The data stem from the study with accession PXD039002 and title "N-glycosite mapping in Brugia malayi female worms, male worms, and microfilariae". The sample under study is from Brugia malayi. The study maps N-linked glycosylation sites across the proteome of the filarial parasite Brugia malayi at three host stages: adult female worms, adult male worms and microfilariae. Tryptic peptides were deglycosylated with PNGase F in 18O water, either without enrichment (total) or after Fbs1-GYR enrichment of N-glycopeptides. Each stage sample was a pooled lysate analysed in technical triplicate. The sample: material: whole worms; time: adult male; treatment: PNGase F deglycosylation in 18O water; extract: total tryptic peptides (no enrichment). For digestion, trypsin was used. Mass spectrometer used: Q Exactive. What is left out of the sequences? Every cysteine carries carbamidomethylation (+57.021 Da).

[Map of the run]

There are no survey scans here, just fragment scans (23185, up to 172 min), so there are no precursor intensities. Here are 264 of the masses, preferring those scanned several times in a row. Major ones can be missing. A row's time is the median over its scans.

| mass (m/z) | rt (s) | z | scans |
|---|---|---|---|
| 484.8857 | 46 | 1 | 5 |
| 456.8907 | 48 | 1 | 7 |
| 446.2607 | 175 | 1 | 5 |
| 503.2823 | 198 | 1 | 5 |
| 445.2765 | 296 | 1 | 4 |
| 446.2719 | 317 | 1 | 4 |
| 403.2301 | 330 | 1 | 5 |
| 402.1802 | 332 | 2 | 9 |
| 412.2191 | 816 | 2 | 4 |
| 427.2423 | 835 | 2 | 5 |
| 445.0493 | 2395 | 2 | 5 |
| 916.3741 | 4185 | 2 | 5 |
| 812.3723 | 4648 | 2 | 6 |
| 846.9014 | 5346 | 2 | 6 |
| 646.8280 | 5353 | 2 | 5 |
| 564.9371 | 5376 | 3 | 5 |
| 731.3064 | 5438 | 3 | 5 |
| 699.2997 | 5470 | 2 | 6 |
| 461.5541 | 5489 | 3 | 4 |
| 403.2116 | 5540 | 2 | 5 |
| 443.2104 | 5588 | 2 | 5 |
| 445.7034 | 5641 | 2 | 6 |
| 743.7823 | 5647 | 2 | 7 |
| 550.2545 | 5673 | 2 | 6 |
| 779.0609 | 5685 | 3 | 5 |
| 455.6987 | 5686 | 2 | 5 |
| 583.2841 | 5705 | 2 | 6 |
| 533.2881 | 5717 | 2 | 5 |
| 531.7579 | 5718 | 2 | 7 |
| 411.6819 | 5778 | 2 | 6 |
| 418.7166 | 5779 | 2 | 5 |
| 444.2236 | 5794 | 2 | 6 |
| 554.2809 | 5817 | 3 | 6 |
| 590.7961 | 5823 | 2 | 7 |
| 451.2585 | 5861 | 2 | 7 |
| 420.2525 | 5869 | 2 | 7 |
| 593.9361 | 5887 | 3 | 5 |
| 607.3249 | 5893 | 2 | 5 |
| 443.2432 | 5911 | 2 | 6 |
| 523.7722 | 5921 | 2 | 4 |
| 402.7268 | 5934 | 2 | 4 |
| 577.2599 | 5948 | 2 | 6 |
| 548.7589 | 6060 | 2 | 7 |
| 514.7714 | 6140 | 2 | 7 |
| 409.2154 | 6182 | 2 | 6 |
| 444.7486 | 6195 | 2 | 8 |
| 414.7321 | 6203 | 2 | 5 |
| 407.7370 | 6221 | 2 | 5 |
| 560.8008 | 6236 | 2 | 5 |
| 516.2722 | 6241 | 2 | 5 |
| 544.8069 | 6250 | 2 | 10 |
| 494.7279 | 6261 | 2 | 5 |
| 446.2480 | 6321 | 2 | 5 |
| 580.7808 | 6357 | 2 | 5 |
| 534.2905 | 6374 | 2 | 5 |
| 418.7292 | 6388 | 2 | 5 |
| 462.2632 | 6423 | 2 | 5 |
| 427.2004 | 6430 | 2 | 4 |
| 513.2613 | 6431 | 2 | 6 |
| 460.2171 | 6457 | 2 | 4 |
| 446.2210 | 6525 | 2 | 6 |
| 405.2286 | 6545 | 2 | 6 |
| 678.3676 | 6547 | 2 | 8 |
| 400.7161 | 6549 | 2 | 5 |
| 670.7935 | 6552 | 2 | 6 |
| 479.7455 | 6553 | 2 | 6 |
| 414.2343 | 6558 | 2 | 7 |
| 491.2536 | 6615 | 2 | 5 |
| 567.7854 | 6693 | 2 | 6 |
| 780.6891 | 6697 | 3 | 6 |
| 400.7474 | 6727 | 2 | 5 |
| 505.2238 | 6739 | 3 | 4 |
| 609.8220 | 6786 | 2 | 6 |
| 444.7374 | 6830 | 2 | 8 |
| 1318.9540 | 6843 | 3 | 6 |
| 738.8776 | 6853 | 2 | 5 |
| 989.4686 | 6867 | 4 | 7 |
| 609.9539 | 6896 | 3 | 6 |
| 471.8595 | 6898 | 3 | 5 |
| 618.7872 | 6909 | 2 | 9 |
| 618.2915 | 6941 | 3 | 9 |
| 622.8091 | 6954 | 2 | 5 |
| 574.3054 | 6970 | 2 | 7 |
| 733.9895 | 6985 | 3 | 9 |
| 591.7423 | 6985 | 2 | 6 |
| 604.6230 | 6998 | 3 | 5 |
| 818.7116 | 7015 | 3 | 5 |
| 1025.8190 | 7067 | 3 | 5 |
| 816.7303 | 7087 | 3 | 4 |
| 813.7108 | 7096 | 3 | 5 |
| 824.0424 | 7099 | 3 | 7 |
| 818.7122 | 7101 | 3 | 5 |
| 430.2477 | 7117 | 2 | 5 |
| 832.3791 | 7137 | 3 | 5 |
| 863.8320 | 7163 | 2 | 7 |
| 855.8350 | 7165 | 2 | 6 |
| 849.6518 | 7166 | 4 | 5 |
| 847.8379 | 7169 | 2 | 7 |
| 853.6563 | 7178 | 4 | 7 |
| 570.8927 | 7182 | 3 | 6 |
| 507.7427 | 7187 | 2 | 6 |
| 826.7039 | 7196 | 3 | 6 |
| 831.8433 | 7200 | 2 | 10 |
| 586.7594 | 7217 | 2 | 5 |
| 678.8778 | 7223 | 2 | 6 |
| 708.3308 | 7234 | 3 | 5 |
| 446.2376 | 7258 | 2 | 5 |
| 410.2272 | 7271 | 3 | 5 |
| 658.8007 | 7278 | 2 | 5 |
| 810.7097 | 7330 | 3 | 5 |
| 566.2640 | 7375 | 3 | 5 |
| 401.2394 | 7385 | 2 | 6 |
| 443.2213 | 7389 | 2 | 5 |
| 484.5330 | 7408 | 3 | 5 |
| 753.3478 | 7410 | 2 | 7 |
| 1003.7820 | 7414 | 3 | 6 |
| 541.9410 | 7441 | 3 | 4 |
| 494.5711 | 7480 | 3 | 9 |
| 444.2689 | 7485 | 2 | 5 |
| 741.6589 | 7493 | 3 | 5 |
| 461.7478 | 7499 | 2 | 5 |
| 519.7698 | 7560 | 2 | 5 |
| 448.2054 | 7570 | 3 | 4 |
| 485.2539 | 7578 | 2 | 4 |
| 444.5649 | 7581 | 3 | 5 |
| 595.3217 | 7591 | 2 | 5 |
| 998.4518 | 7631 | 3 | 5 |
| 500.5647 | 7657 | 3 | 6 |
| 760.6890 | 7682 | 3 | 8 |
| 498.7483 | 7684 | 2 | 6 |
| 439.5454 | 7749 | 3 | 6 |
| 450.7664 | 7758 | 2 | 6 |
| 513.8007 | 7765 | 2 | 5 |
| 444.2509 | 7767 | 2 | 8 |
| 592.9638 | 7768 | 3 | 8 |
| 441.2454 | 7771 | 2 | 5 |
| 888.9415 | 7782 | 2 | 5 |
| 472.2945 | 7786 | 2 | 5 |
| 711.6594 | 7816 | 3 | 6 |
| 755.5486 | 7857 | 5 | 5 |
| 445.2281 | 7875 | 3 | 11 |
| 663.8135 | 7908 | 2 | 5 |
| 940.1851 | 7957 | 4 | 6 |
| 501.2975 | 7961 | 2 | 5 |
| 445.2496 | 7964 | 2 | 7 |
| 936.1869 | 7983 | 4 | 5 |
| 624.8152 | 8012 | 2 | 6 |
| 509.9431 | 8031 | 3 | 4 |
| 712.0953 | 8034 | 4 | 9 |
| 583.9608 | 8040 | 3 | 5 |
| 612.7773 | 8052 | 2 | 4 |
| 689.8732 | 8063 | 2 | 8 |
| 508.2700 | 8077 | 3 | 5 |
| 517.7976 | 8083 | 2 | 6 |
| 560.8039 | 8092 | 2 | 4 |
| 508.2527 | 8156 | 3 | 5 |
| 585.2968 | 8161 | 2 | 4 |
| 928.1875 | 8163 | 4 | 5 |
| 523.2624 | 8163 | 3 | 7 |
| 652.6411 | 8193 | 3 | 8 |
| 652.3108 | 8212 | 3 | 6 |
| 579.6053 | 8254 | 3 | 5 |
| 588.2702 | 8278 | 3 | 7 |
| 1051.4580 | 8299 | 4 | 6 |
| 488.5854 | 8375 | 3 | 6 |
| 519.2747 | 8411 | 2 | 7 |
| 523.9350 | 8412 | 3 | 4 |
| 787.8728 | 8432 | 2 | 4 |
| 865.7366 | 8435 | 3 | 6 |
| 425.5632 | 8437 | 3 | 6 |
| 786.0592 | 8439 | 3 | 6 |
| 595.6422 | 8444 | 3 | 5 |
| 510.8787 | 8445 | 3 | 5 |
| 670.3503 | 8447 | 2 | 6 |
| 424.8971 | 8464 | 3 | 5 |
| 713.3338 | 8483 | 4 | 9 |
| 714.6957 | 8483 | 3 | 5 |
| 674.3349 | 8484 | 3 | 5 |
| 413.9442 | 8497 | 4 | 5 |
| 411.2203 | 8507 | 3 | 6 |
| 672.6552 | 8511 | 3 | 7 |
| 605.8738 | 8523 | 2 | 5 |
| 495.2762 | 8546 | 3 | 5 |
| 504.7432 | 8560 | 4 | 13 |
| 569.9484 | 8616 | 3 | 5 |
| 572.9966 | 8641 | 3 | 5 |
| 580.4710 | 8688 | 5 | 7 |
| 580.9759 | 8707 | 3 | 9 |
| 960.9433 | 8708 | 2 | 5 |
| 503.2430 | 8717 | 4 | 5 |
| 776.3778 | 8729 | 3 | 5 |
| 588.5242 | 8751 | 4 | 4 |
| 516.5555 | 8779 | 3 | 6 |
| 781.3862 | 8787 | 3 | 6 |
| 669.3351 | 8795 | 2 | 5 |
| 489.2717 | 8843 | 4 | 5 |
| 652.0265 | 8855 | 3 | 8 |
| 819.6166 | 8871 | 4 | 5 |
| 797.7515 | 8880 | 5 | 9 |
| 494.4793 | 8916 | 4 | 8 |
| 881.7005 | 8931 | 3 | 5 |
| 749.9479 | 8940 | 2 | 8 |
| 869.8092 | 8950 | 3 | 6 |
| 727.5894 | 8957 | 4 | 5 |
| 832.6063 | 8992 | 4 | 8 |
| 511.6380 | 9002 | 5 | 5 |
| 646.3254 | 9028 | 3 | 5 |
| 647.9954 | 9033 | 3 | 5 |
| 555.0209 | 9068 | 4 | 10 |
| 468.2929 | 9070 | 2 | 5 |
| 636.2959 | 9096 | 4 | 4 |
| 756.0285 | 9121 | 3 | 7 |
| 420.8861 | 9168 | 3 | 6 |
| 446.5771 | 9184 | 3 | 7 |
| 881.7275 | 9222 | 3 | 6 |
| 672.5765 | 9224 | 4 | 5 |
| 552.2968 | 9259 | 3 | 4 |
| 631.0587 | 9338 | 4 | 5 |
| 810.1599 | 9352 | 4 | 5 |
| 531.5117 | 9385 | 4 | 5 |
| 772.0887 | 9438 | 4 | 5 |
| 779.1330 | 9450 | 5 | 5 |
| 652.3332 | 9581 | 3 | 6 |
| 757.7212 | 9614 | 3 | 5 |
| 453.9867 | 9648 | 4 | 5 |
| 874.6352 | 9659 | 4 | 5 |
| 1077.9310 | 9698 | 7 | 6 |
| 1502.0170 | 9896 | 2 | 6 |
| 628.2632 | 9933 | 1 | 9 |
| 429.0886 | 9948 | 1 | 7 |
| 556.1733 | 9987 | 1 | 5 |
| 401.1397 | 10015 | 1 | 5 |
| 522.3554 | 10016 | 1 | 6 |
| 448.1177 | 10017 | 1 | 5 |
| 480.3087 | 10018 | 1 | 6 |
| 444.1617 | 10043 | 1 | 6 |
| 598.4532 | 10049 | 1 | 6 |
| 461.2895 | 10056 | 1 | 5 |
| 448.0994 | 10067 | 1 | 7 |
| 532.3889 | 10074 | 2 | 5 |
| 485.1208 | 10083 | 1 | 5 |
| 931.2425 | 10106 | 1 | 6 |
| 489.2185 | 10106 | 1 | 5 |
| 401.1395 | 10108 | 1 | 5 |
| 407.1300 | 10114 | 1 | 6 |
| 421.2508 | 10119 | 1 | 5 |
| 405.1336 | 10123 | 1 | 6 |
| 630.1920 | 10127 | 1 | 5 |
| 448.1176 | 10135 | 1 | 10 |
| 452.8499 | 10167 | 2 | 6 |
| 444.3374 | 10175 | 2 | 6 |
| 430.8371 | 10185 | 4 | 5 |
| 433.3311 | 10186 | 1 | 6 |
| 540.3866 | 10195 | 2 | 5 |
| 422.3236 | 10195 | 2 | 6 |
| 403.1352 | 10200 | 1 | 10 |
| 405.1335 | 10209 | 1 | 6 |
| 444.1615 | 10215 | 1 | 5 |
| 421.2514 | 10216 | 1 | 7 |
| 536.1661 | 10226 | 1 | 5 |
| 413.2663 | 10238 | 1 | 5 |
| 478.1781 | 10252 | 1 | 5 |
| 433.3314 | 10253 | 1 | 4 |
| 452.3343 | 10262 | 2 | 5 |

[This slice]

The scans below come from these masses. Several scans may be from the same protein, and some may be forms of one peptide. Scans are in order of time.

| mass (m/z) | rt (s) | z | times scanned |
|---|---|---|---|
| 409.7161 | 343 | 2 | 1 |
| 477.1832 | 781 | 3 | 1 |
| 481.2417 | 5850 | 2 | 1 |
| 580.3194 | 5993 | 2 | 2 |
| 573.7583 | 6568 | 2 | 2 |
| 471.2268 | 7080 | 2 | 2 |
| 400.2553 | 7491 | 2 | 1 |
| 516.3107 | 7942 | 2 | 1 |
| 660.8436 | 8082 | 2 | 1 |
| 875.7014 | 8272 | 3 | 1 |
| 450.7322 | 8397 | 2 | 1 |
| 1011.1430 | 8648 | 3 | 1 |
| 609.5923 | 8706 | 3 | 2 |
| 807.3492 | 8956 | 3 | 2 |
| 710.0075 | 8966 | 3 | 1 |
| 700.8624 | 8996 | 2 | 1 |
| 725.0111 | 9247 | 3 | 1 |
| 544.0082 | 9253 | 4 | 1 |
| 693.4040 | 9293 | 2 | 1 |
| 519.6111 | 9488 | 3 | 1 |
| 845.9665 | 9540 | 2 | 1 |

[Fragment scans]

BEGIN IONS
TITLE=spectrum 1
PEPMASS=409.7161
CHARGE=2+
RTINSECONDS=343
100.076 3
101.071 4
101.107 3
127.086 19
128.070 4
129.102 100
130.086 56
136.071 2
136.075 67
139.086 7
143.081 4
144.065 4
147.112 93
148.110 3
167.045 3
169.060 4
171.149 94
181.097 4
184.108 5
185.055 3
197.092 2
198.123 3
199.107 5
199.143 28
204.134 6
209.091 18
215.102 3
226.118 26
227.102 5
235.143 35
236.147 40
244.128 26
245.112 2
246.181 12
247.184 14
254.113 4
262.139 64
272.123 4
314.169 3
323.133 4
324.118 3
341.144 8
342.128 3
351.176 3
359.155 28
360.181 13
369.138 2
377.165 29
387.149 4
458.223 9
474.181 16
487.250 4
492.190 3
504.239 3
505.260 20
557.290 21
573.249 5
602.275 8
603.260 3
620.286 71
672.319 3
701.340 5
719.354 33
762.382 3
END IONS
Assigned peaks:
m/z 147.11: y1 +K
m/z 262.14: y2 +D
m/z 377.17: y3 +D
m/z 505.26: y4 +K
m/z 620.29: y5 +D
m/z 719.35: y6 +V
m/z 360.18: y6 2+
m/z 199.14: b2 +VV
m/z 314.17: b3 +D
m/z 557.29: b5 +KD
m/z 672.32: b6 +D
m/z 129.10: y1-H2O
m/z 130.09: y1-NH3
m/z 244.13: y2-H2O
m/z 245.11: y2-NH3
m/z 359.16: y3-H2O
m/z 487.25: y4-H2O
m/z 602.28: y5-H2O
m/z 603.26: y5-NH3
m/z 701.34: y6-H2O
m/z 351.18: y6-H2O 2+
m/z 171.15: a2
m/z 215.10: internal VD
m/z 458.22: internal VDKD
m/z 474.18: internal DKDD
m/z 101.11: Imm-K
Sequence: VVDKDDK (99%)

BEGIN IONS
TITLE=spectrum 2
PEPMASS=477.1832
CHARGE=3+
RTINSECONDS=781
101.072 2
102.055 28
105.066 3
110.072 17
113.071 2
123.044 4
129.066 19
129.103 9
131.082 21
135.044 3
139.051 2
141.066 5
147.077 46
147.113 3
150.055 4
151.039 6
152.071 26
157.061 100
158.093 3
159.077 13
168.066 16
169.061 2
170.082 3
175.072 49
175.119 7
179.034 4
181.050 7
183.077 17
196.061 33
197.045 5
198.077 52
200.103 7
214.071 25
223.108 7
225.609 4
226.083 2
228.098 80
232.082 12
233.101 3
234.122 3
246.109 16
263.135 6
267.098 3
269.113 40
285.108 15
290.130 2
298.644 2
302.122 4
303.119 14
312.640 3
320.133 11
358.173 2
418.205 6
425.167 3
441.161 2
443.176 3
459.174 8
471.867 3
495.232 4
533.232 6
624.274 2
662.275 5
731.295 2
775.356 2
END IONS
Assigned peaks: no assignments
Sequence: not identified

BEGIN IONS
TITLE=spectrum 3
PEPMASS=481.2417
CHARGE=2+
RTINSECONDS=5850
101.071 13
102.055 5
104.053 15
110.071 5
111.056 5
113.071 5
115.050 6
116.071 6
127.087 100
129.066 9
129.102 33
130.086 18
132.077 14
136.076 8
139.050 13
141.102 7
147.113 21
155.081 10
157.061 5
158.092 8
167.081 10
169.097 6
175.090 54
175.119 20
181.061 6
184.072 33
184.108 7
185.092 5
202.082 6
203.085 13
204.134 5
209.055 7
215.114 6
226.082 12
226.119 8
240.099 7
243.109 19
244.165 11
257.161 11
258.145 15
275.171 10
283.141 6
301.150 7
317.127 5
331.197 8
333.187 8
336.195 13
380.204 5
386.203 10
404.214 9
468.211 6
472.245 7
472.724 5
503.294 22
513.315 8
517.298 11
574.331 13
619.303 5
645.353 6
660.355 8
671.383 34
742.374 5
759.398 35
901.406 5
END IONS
Assigned peaks:
m/z 147.11: y1 +K
m/z 275.17: y2 +Q
m/z 404.21: y3 +E
m/z 517.30: y4 +L
m/z 645.35: y5 +Q
m/z 759.40: y6 +N
m/z 380.20: y6 2+
m/z 203.09: b2 +AM
m/z 317.13: b3 +N
m/z 129.10: y1-H2O
m/z 130.09: y1-NH3
m/z 257.16: y2-H2O
m/z 258.15: y2-NH3
m/z 386.20: y3-H2O
m/z 742.37: y6-NH3
m/z 175.09: a2
m/z 101.07: Imm-Q
m/z 102.06: Imm-E
m/z 104.05: Imm-M
Sequence: AMNQLEQK (99%)

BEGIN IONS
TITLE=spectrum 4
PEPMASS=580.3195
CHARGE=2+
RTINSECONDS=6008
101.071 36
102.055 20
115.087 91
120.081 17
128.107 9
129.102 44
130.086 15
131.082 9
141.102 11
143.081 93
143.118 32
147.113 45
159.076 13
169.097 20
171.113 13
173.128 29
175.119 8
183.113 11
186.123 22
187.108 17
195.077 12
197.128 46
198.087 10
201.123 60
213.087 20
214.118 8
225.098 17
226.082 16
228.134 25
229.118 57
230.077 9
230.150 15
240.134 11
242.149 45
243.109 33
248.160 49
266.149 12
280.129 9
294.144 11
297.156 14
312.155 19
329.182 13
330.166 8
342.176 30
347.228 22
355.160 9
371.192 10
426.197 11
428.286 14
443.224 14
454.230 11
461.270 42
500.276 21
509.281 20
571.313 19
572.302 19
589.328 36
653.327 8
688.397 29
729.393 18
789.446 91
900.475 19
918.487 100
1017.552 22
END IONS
Assigned peaks:
m/z 147.11: y1 +K
m/z 248.16: y2 +T
m/z 347.23: y3 +V
m/z 461.27: y4 +N
m/z 589.33: y5 +Q
m/z 688.40: y6 +V
m/z 789.45: y7 +T
m/z 918.49: y8 +E
m/z 1017.55: y9 +V
m/z 509.28: y9 2+
m/z 143.08: b2 +AA
m/z 242.15: b3 +V
m/z 371.19: b4 +E
m/z 571.31: b6 +TV
m/z 129.10: y1-H2O
m/z 130.09: y1-NH3
m/z 230.15: y2-H2O
m/z 572.30: y5-NH3
m/z 900.48: y8-H2O
m/z 500.28: y9-H2O 2+
m/z 454.23: b5-H2O
m/z 115.09: a2
m/z 143.12: internal AV-CO
m/z 171.11: internal AV
m/z 173.13: internal TV-CO
m/z 183.11: internal TV-H2O
m/z 186.12: internal NV-CO
m/z 201.12: internal TV
m/z 214.12: internal NV
m/z 228.13: internal VQ
m/z 229.12: internal VE
m/z 243.11: internal QN
m/z 312.16: internal VET-H2O
m/z 329.18: internal TVQ
m/z 330.17: internal VET
m/z 342.18: internal VQN
m/z 443.22: internal TVQN
m/z 101.07: Imm-Q
m/z 102.06: Imm-E
Sequence: AAVETVQNVTK (99%)

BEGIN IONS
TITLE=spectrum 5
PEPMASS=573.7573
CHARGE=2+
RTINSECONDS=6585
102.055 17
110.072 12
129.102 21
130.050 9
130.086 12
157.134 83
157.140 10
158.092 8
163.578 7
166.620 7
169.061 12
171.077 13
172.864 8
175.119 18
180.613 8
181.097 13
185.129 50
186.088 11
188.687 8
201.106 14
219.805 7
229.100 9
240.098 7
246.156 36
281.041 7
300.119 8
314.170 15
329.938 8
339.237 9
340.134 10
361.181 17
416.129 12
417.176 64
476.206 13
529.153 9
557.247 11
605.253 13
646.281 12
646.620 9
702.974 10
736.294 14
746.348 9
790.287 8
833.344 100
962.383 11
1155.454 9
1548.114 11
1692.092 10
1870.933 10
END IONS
Assigned peaks:
m/z 175.12: y1 +R
m/z 246.16: y2 +A
m/z 361.18: y3 +D
m/z 476.21: y4 +D
m/z 605.25: y5 +E
m/z 736.29: y6 +M
m/z 833.34: y7 +P
m/z 417.18: y7 2+
m/z 962.38: y8 +E
m/z 185.13: b2 +AL
m/z 314.17: b3 +E
m/z 158.09: y1-NH3
m/z 157.13: a2
m/z 201.11: internal PM-CO
m/z 229.10: internal PM
m/z 102.06: Imm-E
Sequence: ALEPMEDDAR (99%)

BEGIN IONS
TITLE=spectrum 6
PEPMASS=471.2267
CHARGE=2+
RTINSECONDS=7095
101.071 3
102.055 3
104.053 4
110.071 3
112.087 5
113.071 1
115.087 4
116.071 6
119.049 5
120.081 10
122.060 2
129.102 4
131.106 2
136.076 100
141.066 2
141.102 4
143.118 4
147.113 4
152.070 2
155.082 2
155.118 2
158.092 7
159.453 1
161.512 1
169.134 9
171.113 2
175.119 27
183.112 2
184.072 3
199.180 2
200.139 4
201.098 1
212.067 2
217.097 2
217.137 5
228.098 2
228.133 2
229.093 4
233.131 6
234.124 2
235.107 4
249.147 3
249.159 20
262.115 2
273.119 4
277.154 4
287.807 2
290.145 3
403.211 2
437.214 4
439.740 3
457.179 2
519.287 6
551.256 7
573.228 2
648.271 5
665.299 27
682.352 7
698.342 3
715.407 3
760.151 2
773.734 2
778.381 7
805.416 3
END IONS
Assigned peaks:
m/z 175.12: y1 +R
m/z 290.15: y2 +D
m/z 437.21: y3 +F
m/z 551.26: y4 +N
m/z 665.30: y5 +N
m/z 778.38: y6 +L
m/z 277.15: b2 +YL
m/z 158.09: y1-NH3
m/z 273.12: y2-NH3
m/z 648.27: y5-NH3
m/z 249.16: a2
m/z 200.14: internal LN-CO
m/z 201.10: internal NN-CO
m/z 228.13: internal LN
m/z 229.09: internal NN
m/z 112.09: Imm-R-NH3
m/z 120.08: Imm-F
m/z 136.08: Imm-Y
Sequence: YLNNFDR (99%)

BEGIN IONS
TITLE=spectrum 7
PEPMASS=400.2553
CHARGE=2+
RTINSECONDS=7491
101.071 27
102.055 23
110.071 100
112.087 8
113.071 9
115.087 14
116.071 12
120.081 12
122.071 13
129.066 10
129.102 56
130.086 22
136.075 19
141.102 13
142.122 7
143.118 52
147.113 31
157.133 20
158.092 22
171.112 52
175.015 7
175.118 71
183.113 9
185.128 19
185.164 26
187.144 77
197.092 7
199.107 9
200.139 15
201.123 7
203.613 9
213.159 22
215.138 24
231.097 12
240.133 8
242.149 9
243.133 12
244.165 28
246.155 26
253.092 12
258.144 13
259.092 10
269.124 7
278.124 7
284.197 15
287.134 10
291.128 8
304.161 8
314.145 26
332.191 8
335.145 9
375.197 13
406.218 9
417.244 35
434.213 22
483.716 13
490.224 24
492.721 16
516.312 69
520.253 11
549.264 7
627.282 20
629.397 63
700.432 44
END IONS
Assigned peaks:
m/z 175.12: y1 +R
m/z 304.16: y2 +E
m/z 417.24: y3 +L
m/z 516.31: y4 +V
m/z 629.40: y5 +I
m/z 700.43: y6 +A
m/z 171.11: b2 +VA
m/z 284.20: b3 +I
m/z 158.09: y1-NH3
m/z 287.13: y2-NH3
m/z 143.12: a2
m/z 102.06: Imm-E
m/z 112.09: Imm-R-NH3
Sequence: VAIVLER (99%)

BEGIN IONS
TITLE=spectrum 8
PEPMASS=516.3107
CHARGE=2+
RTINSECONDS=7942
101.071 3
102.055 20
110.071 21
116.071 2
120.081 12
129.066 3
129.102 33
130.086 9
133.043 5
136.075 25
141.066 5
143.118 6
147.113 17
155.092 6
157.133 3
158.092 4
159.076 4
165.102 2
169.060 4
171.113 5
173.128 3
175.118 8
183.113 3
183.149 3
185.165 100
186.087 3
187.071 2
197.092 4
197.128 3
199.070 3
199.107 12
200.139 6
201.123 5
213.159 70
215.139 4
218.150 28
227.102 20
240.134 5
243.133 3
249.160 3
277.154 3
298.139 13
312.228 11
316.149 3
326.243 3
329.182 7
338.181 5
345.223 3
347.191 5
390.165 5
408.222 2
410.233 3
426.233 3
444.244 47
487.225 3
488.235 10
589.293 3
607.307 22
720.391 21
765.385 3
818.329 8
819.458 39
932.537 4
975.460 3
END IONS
Assigned peaks:
m/z 147.11: y1 +K
m/z 218.15: y2 +A
m/z 347.19: y3 +E
m/z 444.24: y4 +P
m/z 607.31: y5 +Y
m/z 720.39: y6 +L
m/z 819.46: y7 +V
m/z 410.23: y7 2+
m/z 932.54: y8 +L
m/z 213.16: b2 +VL
m/z 312.23: b3 +V
m/z 129.10: y1-H2O
m/z 130.09: y1-NH3
m/z 200.14: y2-H2O
m/z 201.12: y2-NH3
m/z 329.18: y3-H2O
m/z 426.23: y4-H2O
m/z 589.29: y5-H2O
m/z 185.17: a2
m/z 199.11: internal PE-CO
m/z 227.10: internal PE
m/z 249.16: internal LY-CO
m/z 277.15: internal LY
m/z 298.14: internal PEA
m/z 326.24: internal LVL
m/z 390.17: internal YPE
m/z 102.06: Imm-E
m/z 136.08: Imm-Y
Sequence: VLVLYPEAK (99%)

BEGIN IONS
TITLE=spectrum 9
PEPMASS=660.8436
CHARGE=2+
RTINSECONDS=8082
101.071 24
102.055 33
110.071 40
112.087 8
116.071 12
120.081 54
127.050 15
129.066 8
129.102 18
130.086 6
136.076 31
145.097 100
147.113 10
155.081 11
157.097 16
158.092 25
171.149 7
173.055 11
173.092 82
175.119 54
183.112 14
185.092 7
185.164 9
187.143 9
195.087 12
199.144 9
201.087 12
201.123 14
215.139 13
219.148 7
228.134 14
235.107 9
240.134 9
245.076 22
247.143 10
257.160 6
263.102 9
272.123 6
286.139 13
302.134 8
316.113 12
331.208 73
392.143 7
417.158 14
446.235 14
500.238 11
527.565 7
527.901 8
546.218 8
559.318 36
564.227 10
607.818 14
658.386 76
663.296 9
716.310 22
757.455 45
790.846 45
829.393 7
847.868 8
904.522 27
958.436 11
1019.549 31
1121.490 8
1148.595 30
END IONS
Assigned peaks:
m/z 175.12: y1 +R
m/z 331.21: y3 +GV
m/z 446.24: y4 +D
m/z 559.32: y5 +I
m/z 658.39: y6 +V
m/z 757.46: y7 +V
m/z 904.52: y8 +F
m/z 1019.55: y9 +D
m/z 1148.60: y10 +E
m/z 173.09: b2 +TA
m/z 302.13: b3 +E
m/z 417.16: b4 +D
m/z 564.23: b5 +F
m/z 663.30: b6 +V
m/z 158.09: y1-NH3
m/z 257.16: y2-NH3
m/z 155.08: b2-H2O
m/z 546.22: b5-H2O
m/z 145.10: a2
m/z 129.10: internal GV-CO
m/z 157.10: internal GV
m/z 171.15: internal VV-CO
m/z 173.06: internal DG
m/z 199.14: internal VV
m/z 201.09: internal AE
m/z 219.15: internal FV-CO
m/z 235.11: internal DF-CO
m/z 245.08: internal ED
m/z 247.14: internal FV
m/z 263.10: internal DF
m/z 272.12: internal DGV
m/z 286.14: internal IDG
m/z 316.11: internal AED
m/z 392.14: internal EDF
m/z 102.06: Imm-E
m/z 112.09: Imm-R-NH3
m/z 120.08: Imm-F
Sequence: TAEDFVVIDGVR (99%)

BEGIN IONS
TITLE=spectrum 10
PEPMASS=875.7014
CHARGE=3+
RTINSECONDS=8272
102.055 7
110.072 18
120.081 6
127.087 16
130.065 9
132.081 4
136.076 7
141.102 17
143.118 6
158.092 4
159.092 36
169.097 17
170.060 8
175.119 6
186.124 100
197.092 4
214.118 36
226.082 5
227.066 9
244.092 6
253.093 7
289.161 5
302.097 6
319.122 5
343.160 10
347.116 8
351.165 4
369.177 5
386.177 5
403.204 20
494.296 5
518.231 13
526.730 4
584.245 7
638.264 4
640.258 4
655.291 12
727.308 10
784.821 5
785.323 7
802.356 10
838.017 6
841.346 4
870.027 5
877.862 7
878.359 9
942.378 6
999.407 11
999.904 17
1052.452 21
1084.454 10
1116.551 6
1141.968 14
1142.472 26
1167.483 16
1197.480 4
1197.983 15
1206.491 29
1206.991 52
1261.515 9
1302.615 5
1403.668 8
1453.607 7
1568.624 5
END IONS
Assigned peaks:
m/z 175.12: y1 +R
m/z 289.16: y2 +N
m/z 403.20: y3 +N
m/z 518.23: y4 +D
m/z 655.29: y5 +H
m/z 802.36: y6 +F
m/z 1052.45: y8 +SY
m/z 526.73: y8 2+
m/z 1167.48: y9 +N(deam)
m/z 584.25: y9 2+
m/z 1453.61: y12 +GTQ
m/z 727.31: y12 2+
m/z 1568.62: y13 +D
m/z 784.82: y13 2+
m/z 877.86: y14 2+ +W
m/z 942.38: y15 2+ +E
m/z 999.41: y16 2+ +N
m/z 1084.45: y18 2+ +GL
m/z 1141.97: y19 2+ +D
m/z 1206.49: y20 2+ +E
m/z 214.12: b2 +NV
m/z 343.16: b3 +E
m/z 158.09: y1-NH3
m/z 386.18: y3-NH3
m/z 638.26: y5-NH3
m/z 1197.48: y20-H2O 2+
m/z 1197.98: y20-NH3 2+
m/z 197.09: b2-NH3
m/z 186.12: a2
m/z 870.03: precursor-NH3 3+
m/z 226.08: internal NE-H2O
m/z 244.09: internal NE
m/z 253.09: internal HD
m/z 302.10: internal EDG
m/z 102.06: Imm-E
m/z 110.07: Imm-H
m/z 120.08: Imm-F
m/z 136.08: Imm-Y
m/z 159.09: Imm-W
m/z 785.32: y13 2+ 13C
m/z 878.36: y14 2+ 13C
m/z 999.90: y16 2+ 13C
m/z 1142.47: y19 2+ 13C
m/z 1206.99: y20 2+ 13C
Sequence: NVEDGLNEWDGTQN(deam)SYFHDNNR (99%)

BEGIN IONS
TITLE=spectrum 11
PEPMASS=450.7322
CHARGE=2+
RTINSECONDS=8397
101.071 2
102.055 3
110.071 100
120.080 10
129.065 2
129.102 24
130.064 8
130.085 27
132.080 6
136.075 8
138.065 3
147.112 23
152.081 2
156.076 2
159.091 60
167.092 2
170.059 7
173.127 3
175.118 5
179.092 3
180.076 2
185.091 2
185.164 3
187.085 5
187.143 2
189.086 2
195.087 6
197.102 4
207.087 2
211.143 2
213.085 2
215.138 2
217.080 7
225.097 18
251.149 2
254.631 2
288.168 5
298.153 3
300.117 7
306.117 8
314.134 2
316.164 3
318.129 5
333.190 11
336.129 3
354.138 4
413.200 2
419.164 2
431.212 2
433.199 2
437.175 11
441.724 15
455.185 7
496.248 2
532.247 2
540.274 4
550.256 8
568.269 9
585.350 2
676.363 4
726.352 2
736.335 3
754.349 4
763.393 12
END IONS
Assigned peaks:
m/z 147.11: y1 +K
m/z 333.19: y2 +W
m/z 676.36: y5 +ETL
m/z 763.39: y6 +S
m/z 225.10: b2 +HS
m/z 354.14: b3 +E
m/z 455.19: b4 +T
m/z 568.27: b5 +L
m/z 754.35: b6 +W
m/z 129.10: y1-H2O
m/z 130.09: y1-NH3
m/z 316.16: y2-NH3
m/z 207.09: b2-H2O
m/z 336.13: b3-H2O
m/z 437.18: b4-H2O
m/z 550.26: b5-H2O
m/z 736.34: b6-H2O
m/z 197.10: a2
m/z 540.27: a5
m/z 726.35: a6
m/z 441.72: precursor-H2O 2+
m/z 187.14: internal TL-CO
m/z 189.09: internal SE-CO
m/z 215.14: internal TL
m/z 217.08: internal SE
m/z 300.12: internal SET-H2O
m/z 318.13: internal SET
m/z 431.21: internal SETL
m/z 102.06: Imm-E
m/z 110.07: Imm-H
m/z 159.09: Imm-W
Sequence: HSETLWK (99%)

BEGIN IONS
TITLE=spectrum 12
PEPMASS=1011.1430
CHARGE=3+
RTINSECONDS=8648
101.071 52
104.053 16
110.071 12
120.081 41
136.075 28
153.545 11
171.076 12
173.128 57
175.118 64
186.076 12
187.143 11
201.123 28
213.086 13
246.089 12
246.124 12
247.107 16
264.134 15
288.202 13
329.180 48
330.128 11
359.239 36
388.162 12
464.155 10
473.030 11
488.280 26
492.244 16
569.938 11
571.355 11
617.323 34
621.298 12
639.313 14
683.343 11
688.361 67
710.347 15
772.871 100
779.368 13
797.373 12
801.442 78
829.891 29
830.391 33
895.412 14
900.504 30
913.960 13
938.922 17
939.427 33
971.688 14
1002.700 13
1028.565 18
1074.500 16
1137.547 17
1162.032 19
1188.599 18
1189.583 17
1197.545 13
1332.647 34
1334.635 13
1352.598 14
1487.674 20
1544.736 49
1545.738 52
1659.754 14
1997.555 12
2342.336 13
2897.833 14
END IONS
Assigned peaks:
m/z 175.12: y1 +R
m/z 288.20: y2 +I
m/z 359.24: y3 +A
m/z 488.28: y4 +E
m/z 617.32: y5 +E
m/z 688.36: y6 +A
m/z 801.44: y7 +L
m/z 900.50: y8 +V
m/z 1028.57: y9 +Q
m/z 1188.60: y10 +C
m/z 1332.65: y12 +GS
m/z 1544.74: y14 +PD
m/z 772.87: y14 2+
m/z 829.89: y15 2+ +N
m/z 895.41: y16 2+ +M
m/z 938.92: y17 2+ +S
m/z 1074.50: y20 2+ +GTL
m/z 201.12: b2 +SI
m/z 329.18: b3 +Q
m/z 492.24: b4 +Y
m/z 639.31: b5 +F
m/z 710.35: b6 +A
m/z 797.37: b7 +S
m/z 1487.67: b14
m/z 621.30: b5-H2O
m/z 779.37: b7-H2O
m/z 1137.55: b11-H2O
m/z 173.13: a2
m/z 213.09: internal PD
m/z 246.09: internal MN
m/z 330.13: internal AEE
m/z 388.16: internal CQV
m/z 101.07: Imm-Q
m/z 104.05: Imm-M
m/z 120.08: Imm-F
m/z 136.08: Imm-Y
m/z 830.39: y15 2+ 13C
m/z 939.43: y17 2+ 13C
m/z 1545.74: y14 13C
Sequence: SIQYFASSGTLSMNPDGSCQVLAEEAIR (99%)

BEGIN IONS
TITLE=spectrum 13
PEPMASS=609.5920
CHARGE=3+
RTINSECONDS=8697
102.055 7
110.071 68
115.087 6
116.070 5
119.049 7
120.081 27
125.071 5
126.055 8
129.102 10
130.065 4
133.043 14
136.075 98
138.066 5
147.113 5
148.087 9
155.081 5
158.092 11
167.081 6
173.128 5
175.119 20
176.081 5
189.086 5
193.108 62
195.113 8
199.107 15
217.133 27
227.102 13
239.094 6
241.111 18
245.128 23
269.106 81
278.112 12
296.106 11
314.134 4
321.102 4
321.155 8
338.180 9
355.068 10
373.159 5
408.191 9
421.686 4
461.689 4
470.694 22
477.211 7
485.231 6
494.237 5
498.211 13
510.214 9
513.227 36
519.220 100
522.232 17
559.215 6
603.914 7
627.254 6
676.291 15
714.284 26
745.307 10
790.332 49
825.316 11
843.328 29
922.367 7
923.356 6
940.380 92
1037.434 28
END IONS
Assigned peaks:
m/z 175.12: y1 +R
m/z 338.18: y2 +Y
m/z 498.21: y3 +C
m/z 627.25: y4 +E
m/z 314.13: y4 2+
m/z 714.28: y5 +S
m/z 843.33: y6 +E
m/z 940.38: y7 +P
m/z 470.69: y7 2+
m/z 1037.43: y8 +P
m/z 519.22: y8 2+
m/z 269.11: b2 +HM
m/z 513.23: b4 +PF
m/z 676.29: b5 +Y
m/z 790.33: b6 +N
m/z 158.09: y1-NH3
m/z 321.16: y2-NH3
m/z 825.32: y6-H2O
m/z 922.37: y7-H2O
m/z 923.36: y7-NH3
m/z 461.69: y7-H2O 2+
m/z 510.21: y8-H2O 2+
m/z 241.11: a2
m/z 485.23: a4
m/z 603.91: precursor-NH3 3+
m/z 195.11: internal PP
m/z 199.11: internal PE-CO
m/z 217.13: internal PF-CO
m/z 227.10: internal PE
m/z 245.13: internal PF
m/z 278.11: internal YN
m/z 408.19: internal PFY
m/z 522.23: internal PFYN
m/z 102.06: Imm-E
m/z 110.07: Imm-H
m/z 120.08: Imm-F
m/z 133.04: Imm-C(cam)
m/z 136.08: Imm-Y
Sequence: HMPFYNPPESECYR (99%)

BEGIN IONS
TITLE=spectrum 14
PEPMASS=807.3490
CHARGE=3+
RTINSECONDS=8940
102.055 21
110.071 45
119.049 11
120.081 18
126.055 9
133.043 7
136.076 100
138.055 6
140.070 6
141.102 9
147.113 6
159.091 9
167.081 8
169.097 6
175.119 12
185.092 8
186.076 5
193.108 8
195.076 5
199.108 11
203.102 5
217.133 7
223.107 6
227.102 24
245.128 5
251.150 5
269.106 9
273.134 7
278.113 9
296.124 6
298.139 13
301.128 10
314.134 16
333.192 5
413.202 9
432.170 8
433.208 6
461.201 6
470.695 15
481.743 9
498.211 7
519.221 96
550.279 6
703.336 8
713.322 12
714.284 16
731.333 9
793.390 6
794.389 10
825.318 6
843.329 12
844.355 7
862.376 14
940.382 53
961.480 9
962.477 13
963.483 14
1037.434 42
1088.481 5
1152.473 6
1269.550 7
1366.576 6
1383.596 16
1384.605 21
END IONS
Relative to scan 13, this peptide measures about 593.27 Da heavier. Recurring here: scan 13's y3, y4 2+, y5, y6, y7, y7 2+, y8 and y8 2+. Shifted by that mass: that scan's b2 to 862.38 (b7 here), b5 to 1269.55 (b10 here), b6 to 1383.60 (b11 here).
Assigned peaks:
m/z 175.12: y1 +R
m/z 498.21: y3 +CY
m/z 314.13: y4 2+ +E
m/z 714.28: y5 +S
m/z 843.33: y6 +E
m/z 940.38: y7 +P
m/z 470.70: y7 2+
m/z 1037.43: y8 +P
m/z 519.22: y8 2+
m/z 731.33: b6
m/z 862.38: b7 +M
m/z 1269.55: b10 +PFY
m/z 1383.60: b11 +N
m/z 825.32: y6-H2O
m/z 413.20: b4-H2O
m/z 713.32: b6-H2O
m/z 844.36: b7-H2O
m/z 1088.48: b9-H2O
m/z 1366.58: b11-NH3
m/z 102.06: a1
m/z 203.10: a2
m/z 703.34: a6
m/z 199.11: internal PE-CO
m/z 217.13: internal PF-CO
m/z 227.10: internal PE
m/z 245.13: internal PF
m/z 269.11: internal HM
m/z 273.13: internal YH-CO
m/z 278.11: internal YN
m/z 301.13: internal YH
m/z 432.17: internal YHM
m/z 110.07: Imm-H
m/z 120.08: Imm-F
m/z 133.04: Imm-C(cam)
m/z 136.08: Imm-Y
m/z 1384.61: b11 13C
Sequence: ETTVYHMPFYNPPESECYR (99%)

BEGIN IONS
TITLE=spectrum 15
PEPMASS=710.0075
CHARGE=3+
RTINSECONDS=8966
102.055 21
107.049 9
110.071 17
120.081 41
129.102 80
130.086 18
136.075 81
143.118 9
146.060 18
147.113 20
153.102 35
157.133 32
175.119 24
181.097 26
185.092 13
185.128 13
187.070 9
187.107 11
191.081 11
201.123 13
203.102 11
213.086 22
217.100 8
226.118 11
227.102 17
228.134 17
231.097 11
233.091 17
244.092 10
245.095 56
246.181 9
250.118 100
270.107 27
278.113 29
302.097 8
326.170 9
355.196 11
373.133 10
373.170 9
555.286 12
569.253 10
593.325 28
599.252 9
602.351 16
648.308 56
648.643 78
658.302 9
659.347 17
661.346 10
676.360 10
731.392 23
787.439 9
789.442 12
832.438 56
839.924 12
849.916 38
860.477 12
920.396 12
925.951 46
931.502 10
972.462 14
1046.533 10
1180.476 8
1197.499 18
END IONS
Assigned peaks:
m/z 147.11: y1 +K
m/z 246.18: y2 +V
m/z 602.35: y5 +ENL
m/z 731.39: y6 +E
m/z 832.44: y7 +T
m/z 931.50: y8 +V
m/z 1046.53: y9 +D
m/z 839.92: y14 2+
m/z 925.95: y16 2+ +GD
m/z 278.11: b2 +NY
m/z 1197.50: b10
m/z 599.25: b10 2+
m/z 129.10: y1-H2O
m/z 130.09: y1-NH3
m/z 1180.48: b10-NH3
m/z 250.12: a2
m/z 373.13: internal EEN
m/z 373.17: internal KED
m/z 102.06: Imm-E
m/z 120.08: Imm-F
m/z 136.08: Imm-Y
Sequence: NYGDIKEDFDVTEENLVK (99%)

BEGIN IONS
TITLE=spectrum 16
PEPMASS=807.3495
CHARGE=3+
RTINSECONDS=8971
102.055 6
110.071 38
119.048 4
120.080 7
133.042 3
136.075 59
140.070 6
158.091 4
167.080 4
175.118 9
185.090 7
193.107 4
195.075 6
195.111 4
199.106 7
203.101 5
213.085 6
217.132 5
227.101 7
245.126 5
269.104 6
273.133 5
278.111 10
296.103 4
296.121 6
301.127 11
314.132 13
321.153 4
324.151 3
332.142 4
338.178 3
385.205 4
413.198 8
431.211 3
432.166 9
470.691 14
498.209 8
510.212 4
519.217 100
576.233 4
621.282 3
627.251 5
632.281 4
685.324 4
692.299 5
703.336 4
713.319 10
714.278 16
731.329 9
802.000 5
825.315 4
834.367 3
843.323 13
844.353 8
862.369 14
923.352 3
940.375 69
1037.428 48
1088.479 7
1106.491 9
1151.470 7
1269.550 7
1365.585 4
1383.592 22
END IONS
Same precursor as scan 14. Recurring here: scan 14's y3, y4 2+, y5, y6, y7, y7 2+, y8 and y8 2+.
Assigned peaks:
m/z 175.12: y1 +R
m/z 338.18: y2 +Y
m/z 498.21: y3 +C
m/z 627.25: y4 +E
m/z 314.13: y4 2+
m/z 714.28: y5 +S
m/z 843.32: y6 +E
m/z 940.38: y7 +P
m/z 470.69: y7 2+
m/z 1037.43: y8 +P
m/z 519.22: y8 2+
m/z 1151.47: y9 +N
m/z 576.23: y9 2+
m/z 332.14: b3 +ETT
m/z 431.21: b4 +V
m/z 731.33: b6 +YH
m/z 862.37: b7 +M
m/z 1106.49: b9 +PF
m/z 1269.55: b10 +Y
m/z 1383.59: b11 +N
m/z 692.30: b11 2+
m/z 158.09: y1-NH3
m/z 321.15: y2-NH3
m/z 825.32: y6-H2O
m/z 923.35: y7-NH3
m/z 510.21: y8-H2O 2+
m/z 213.09: b2-H2O
m/z 413.20: b4-H2O
m/z 713.32: b6-H2O
m/z 844.35: b7-H2O
m/z 1088.48: b9-H2O
m/z 1365.59: b11-H2O
m/z 102.06: a1
m/z 203.10: a2
m/z 703.34: a6
m/z 195.11: internal PP
m/z 199.11: internal PE-CO
m/z 217.13: internal PF-CO
m/z 227.10: internal PE
m/z 245.13: internal PF
m/z 269.10: internal HM
m/z 273.13: internal YH-CO
m/z 278.11: internal YN
m/z 301.13: internal YH
m/z 324.15: internal PPE
m/z 432.17: internal YHM
m/z 110.07: Imm-H
m/z 120.08: Imm-F
m/z 133.04: Imm-C(cam)
m/z 136.08: Imm-Y
Sequence: ETTVYHMPFYNPPESECYR (99%)

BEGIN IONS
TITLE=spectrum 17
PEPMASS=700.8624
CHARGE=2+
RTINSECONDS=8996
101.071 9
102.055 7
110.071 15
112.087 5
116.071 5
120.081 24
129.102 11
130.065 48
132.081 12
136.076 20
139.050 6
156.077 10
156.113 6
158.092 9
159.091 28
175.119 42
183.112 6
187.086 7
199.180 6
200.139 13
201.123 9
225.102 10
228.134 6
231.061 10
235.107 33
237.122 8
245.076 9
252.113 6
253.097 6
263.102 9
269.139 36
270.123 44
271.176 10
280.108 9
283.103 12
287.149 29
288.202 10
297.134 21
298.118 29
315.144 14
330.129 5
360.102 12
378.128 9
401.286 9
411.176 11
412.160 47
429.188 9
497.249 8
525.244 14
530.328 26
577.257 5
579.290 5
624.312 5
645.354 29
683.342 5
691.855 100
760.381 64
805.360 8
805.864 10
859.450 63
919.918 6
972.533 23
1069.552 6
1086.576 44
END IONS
Assigned peaks:
m/z 175.12: y1 +R
m/z 288.20: y2 +L
m/z 401.29: y3 +L
m/z 530.33: y4 +E
m/z 645.35: y5 +D
m/z 760.38: y6 +D
m/z 859.45: y7 +V
m/z 972.53: y8 +L
m/z 1086.58: y9 +N
m/z 315.14: b2 +QW
m/z 429.19: b3 +N
m/z 158.09: y1-NH3
m/z 271.18: y2-NH3
m/z 1069.55: y9-NH3
m/z 297.13: b2-H2O
m/z 298.12: b2-NH3
m/z 411.18: b3-H2O
m/z 412.16: b3-NH3
m/z 525.24: b4-NH3
m/z 624.31: b5-NH3
m/z 101.07: a1
m/z 287.15: a2
m/z 691.86: precursor-H2O 2+
m/z 200.14: internal NL-CO
m/z 228.13: internal NL
m/z 231.06: internal DD
m/z 245.08: internal DE
m/z 330.13: internal VDD
m/z 360.10: internal DDE
m/z 102.06: Imm-E
m/z 112.09: Imm-R-NH3
m/z 159.09: Imm-W
Sequence: QWNLVDDELLR (99%)

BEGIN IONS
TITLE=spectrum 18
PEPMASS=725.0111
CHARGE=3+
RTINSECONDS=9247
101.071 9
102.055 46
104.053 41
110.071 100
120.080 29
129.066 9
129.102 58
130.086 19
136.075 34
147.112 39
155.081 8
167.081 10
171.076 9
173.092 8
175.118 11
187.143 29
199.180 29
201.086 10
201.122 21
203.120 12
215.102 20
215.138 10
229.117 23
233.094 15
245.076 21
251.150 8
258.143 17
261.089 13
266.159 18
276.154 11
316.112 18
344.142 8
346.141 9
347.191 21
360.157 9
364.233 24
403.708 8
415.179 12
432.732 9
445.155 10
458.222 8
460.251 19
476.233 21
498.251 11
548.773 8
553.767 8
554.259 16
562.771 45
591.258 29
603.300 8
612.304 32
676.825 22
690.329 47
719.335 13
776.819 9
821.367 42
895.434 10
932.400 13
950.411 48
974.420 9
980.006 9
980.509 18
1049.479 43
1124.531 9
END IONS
Assigned peaks:
m/z 147.11: y1 +K
m/z 276.15: y2 +E
m/z 347.19: y3 +A
m/z 476.23: y4 +E
m/z 591.26: y5 +D
m/z 690.33: y6 +V
m/z 821.37: y7 +M
m/z 950.41: y8 +E
m/z 1049.48: y9 +V
m/z 776.82: y13 2+
m/z 364.23: b3 +LLH
m/z 432.73: b7 2+
m/z 498.25: b8 2+ +M
m/z 1124.53: b9 +E
m/z 562.77: b9 2+
m/z 612.30: b10 2+ +V
m/z 676.83: b11 2+ +E
m/z 129.10: y1-H2O
m/z 130.09: y1-NH3
m/z 258.14: y2-H2O
m/z 458.22: y4-H2O
m/z 932.40: y8-H2O
m/z 553.77: b9-H2O 2+
m/z 554.26: b9-NH3 2+
m/z 603.30: b10-H2O 2+
m/z 199.18: a2
m/z 719.34: precursor-NH3 3+
m/z 173.09: internal EA-CO
m/z 201.09: internal EA
m/z 201.12: internal EV-CO
m/z 215.10: internal VD
m/z 229.12: internal EV
m/z 233.09: internal ME-CO
m/z 245.08: internal DE
m/z 251.15: internal LH
m/z 261.09: internal ME
m/z 266.16: internal HK
m/z 316.11: internal DEA
m/z 344.14: internal VDE
m/z 346.14: internal MVD
m/z 360.16: internal MEV
m/z 415.18: internal VDEA
m/z 445.16: internal DEAE
m/z 102.06: Imm-E
m/z 104.05: Imm-M
m/z 110.07: Imm-H
Sequence: LLHKEENMEVEMVDEAEK (99%)

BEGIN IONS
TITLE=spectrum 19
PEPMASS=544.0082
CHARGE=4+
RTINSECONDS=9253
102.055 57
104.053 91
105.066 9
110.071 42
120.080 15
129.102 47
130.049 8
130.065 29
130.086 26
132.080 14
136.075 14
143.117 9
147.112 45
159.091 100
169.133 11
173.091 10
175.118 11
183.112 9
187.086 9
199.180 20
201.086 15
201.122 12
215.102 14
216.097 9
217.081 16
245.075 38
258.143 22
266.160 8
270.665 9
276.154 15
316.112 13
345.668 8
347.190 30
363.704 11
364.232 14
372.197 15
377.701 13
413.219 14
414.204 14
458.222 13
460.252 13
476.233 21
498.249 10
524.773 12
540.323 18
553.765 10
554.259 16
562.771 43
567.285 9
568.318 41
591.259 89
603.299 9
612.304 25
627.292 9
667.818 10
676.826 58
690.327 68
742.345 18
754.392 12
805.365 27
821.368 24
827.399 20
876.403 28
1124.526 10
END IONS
The same neutral mass as scan 18, at another charge and at about the same time. Shared peaks include scan 18's b11 2+, y1, y2, y3, y4, y5, y6 and y7.
Assigned peaks:
m/z 147.11: y1 +K
m/z 276.15: y2 +E
m/z 347.19: y3 +A
m/z 476.23: y4 +E
m/z 591.26: y5 +D
m/z 690.33: y6 +V
m/z 345.67: y6 2+
m/z 821.37: y7 +M
m/z 364.23: b3 +LLH
m/z 498.25: b8 2+
m/z 1124.53: b9 +E
m/z 562.77: b9 2+
m/z 612.30: b10 2+ +V
m/z 676.83: b11 2+ +E
m/z 742.35: b12 2+ +M
m/z 129.10: y1-H2O
m/z 130.09: y1-NH3
m/z 258.14: y2-H2O
m/z 458.22: y4-H2O
m/z 553.77: b9-H2O 2+
m/z 554.26: b9-NH3 2+
m/z 603.30: b10-H2O 2+
m/z 667.82: b11-H2O 2+
m/z 199.18: a2
m/z 173.09: internal EA-CO
m/z 201.09: internal EA
m/z 215.10: internal VD
m/z 217.08: internal DE-CO
m/z 245.08: internal DE
m/z 266.16: internal HK
m/z 316.11: internal DEA
m/z 102.06: Imm-E
m/z 104.05: Imm-M
m/z 110.07: Imm-H
Sequence: LLHKEENMEVEMVDEAEK (99%)

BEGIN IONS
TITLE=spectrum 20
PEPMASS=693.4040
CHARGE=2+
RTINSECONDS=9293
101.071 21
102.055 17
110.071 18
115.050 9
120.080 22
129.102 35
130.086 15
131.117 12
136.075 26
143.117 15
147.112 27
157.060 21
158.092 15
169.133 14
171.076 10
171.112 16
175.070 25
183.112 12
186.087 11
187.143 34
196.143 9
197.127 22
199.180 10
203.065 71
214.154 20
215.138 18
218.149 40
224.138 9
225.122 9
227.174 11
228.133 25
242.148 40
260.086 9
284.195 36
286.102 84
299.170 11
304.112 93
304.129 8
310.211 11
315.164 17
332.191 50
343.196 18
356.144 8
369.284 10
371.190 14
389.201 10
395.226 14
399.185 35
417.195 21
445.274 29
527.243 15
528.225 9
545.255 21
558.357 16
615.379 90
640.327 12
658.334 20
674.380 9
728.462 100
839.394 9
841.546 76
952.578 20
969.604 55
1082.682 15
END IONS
Assigned peaks:
m/z 147.11: y1 +K
m/z 218.15: y2 +A
m/z 332.19: y3 +N
m/z 445.27: y4 +L
m/z 558.36: y5 +L
m/z 615.38: y6 +G
m/z 728.46: y7 +I
m/z 841.55: y8 +I
m/z 969.60: y9 +Q
m/z 1082.68: y10 +L
m/z 203.07: b2 +SD
m/z 304.11: b3 +T
m/z 417.20: b4 +L
m/z 545.26: b5 +Q
m/z 658.33: b6 +I
m/z 129.10: y1-H2O
m/z 130.09: y1-NH3
m/z 315.16: y3-NH3
m/z 952.58: y9-NH3
m/z 286.10: b3-H2O
m/z 399.19: b4-H2O
m/z 527.24: b5-H2O
m/z 528.23: b5-NH3
m/z 640.33: b6-H2O
m/z 175.07: a2
m/z 389.20: a4
m/z 143.12: internal IG-CO
m/z 158.09: internal NA-CO
m/z 171.11: internal IG
m/z 186.09: internal NA
m/z 187.14: internal TL-CO
m/z 197.13: internal TL-H2O
m/z 199.18: internal II-CO
m/z 214.15: internal LQ-CO
m/z 215.14: internal TL
m/z 227.17: internal II
m/z 228.13: internal LN
m/z 242.15: internal LQ
m/z 284.20: internal IIG
m/z 299.17: internal LNA
m/z 343.20: internal TLQ
m/z 101.07: Imm-Q
Sequence: SDTLQIIGLLNAK (99%)

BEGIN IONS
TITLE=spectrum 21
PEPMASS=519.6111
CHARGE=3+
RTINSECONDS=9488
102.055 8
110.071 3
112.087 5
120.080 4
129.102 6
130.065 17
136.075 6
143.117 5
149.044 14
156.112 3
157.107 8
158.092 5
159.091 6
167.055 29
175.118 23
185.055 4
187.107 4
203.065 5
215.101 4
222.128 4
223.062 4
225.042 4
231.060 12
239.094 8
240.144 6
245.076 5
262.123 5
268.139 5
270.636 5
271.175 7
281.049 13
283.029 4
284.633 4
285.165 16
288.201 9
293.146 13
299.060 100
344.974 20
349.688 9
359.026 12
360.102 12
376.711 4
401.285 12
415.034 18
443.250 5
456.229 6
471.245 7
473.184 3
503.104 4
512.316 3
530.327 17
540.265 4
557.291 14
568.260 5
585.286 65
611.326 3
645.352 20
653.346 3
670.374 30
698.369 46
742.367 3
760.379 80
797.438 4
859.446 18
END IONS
Against scan 17, this peptide measures about 156.10 Da heavier. Recurring here: scan 17's y1, y2, y3, y4, y5, y6 and y7. Shifted by that mass: that scan's b2 to 471.25 (b3 here), b3 to 585.29 (b4 here).
Assigned peaks:
m/z 175.12: y1 +R
m/z 288.20: y2 +L
m/z 401.29: y3 +L
m/z 530.33: y4 +E
m/z 645.35: y5 +D
m/z 760.38: y6 +D
m/z 859.45: y7 +V
m/z 285.17: b2 +RQ
m/z 471.25: b3 +W
m/z 585.29: b4 +N
m/z 293.15: b4 2+
m/z 698.37: b5 +L
m/z 349.69: b5 2+
m/z 797.44: b6 +V
m/z 157.11: y1-H2O
m/z 158.09: y1-NH3
m/z 271.18: y2-NH3
m/z 512.32: y4-H2O
m/z 742.37: y6-H2O
m/z 268.14: b2-NH3
m/z 568.26: b4-NH3
m/z 284.63: b4-NH3 2+
m/z 443.25: a3
m/z 557.29: a4
m/z 670.37: a5
m/z 187.11: internal VD-CO
m/z 203.07: internal DD-CO
m/z 215.10: internal VD
m/z 231.06: internal DD
m/z 245.08: internal DE
m/z 360.10: internal DDE
m/z 473.18: internal DDEL
m/z 102.06: Imm-E
m/z 112.09: Imm-R-NH3
m/z 159.09: Imm-W
Sequence: RQWNLVDDELLR (99%)

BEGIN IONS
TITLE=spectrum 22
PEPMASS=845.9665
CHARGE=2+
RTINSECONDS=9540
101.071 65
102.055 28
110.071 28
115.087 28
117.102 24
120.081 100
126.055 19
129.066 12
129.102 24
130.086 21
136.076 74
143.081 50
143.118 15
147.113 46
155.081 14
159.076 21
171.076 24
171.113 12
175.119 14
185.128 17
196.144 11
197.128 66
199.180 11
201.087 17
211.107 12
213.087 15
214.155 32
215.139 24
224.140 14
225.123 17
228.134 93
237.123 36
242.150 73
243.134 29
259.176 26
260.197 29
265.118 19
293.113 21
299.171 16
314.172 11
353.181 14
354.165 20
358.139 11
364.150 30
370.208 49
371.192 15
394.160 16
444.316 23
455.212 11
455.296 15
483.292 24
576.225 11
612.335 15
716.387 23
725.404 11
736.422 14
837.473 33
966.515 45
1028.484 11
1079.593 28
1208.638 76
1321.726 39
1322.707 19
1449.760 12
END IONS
Assigned peaks:
m/z 147.11: y1 +K
m/z 260.20: y2 +I
m/z 444.32: y4 +AL
m/z 736.42: y6 +YE
m/z 837.47: y7 +T
m/z 966.52: y8 +E
m/z 1079.59: y9 +I
m/z 1208.64: y10 +E
m/z 1321.73: y11 +I
m/z 143.08: b2 +AA
m/z 242.15: b3 +V
m/z 370.21: b4 +Q
m/z 483.29: b5 +I
m/z 612.34: b6 +E
m/z 129.10: y1-H2O
m/z 130.09: y1-NH3
m/z 716.39: y12-H2O 2+
m/z 224.14: b3-H2O
m/z 353.18: b4-NH3
m/z 115.09: a2
m/z 214.16: a3
m/z 455.30: a5
m/z 143.12: internal AV-CO
m/z 171.11: internal AV
m/z 185.13: internal AL
m/z 201.09: internal EA
m/z 215.14: internal IE-CO
m/z 225.12: internal IE-H2O
m/z 228.13: internal VQ
m/z 237.12: internal TY-CO
m/z 243.13: internal IE
m/z 265.12: internal TY
m/z 293.11: internal YE
m/z 299.17: internal AVQ
m/z 314.17: internal EAL
m/z 364.15: internal YEA
m/z 371.19: internal QIE
m/z 394.16: internal ETY
m/z 101.07: Imm-Q
m/z 102.06: Imm-E
m/z 136.08: Imm-Y
Sequence: AAVQIEIETYEALIK (99%)

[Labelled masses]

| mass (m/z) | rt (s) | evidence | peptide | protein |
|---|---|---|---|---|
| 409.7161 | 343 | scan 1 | VVDKDDK | Bm13903 (A0A0H5SA45) |
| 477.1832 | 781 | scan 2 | unknown | - |
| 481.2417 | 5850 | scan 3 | AMNQLEQK | 1,4-alpha-glucan branching enzyme (A0A4E9FA70) |
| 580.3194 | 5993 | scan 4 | AAVETVQNVTK | Bm13903 (A0A0H5SA45) |
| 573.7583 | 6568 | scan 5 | ALEPMEDDAR | Bm13903 (A0A0H5SA45) |
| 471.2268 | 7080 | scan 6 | YLNNFDR | 1,4-alpha-glucan branching enzyme (A0A4E9FA70) |
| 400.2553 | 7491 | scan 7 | VAIVLER | 1,4-alpha-glucan branching enzyme (A0A4E9FA70) |
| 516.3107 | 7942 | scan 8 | VLVLYPEAK | Uncharacterized protein (A0A7I4KRK3) |
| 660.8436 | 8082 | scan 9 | TAEDFVVIDGVR | Bma-acs-4.1 |
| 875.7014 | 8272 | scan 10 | NVEDGLNEWDGTQN(deam)SYFHDNNR | 1,4-alpha-glucan branching enzyme (A0A4E9FA70) |
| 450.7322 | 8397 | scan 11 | HSETLWK | Nucleolar protein 16 (A0A4E9EY58) |
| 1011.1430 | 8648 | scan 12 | SIQYFASSGTLSMNPDGSCQVLAEEAIR | Bm13903 (A0A0H5SA45) |
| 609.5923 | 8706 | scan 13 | HMPFYNPPESECYR | 1,4-alpha-glucan branching enzyme (A0A4E9FA70) |
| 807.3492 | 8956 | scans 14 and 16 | ETTVYHMPFYNPPESECYR | 1,4-alpha-glucan branching enzyme (A0A4E9FA70) |
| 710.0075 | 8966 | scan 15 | NYGDIKEDFDVTEENLVK | Uncharacterized protein (A0A7I4KRK3) |
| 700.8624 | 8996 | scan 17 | QWNLVDDELLR | 1,4-alpha-glucan branching enzyme (A0A4E9FA70) |
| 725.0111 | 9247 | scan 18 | LLHKEENMEVEMVDEAEK | Uncharacterized protein (A0A7I4KRK3) |
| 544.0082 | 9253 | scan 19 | LLHKEENMEVEMVDEAEK | Uncharacterized protein (A0A7I4KRK3) |
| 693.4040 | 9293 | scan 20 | SDTLQIIGLLNAK | bma-hprt-1 |
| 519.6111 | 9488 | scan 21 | RQWNLVDDELLR | 1,4-alpha-glucan branching enzyme (A0A4E9FA70) |
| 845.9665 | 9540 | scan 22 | AAVQIEIETYEALIK | Bm13903 (A0A0H5SA45) |

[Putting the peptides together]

- Scans 1, 4, 5, 12 and 22: 5 peptides of Bm13903 (Bm13903, A0A0H5SA45). These scans cover residues 78-88, 147-181 and 201-225 of its 232 residues.
- Scans 3, 6, 7, 10, 13, 14, 16, 17 and 21: 8 peptides of 1,4-alpha-glucan branching enzyme (Bm5528, A0A4E9FA70). These scans cover residues 150-168, 278-299, 548-559, 562-576 and 674-680 of its 687 residues.
- Scans 8, 15, 18 and 19: 3 peptides of Uncharacterized protein (Bm9333, A0A7I4KRK3). These scans cover residues 432-440, 468-485 and 493-510 of its 554 residues.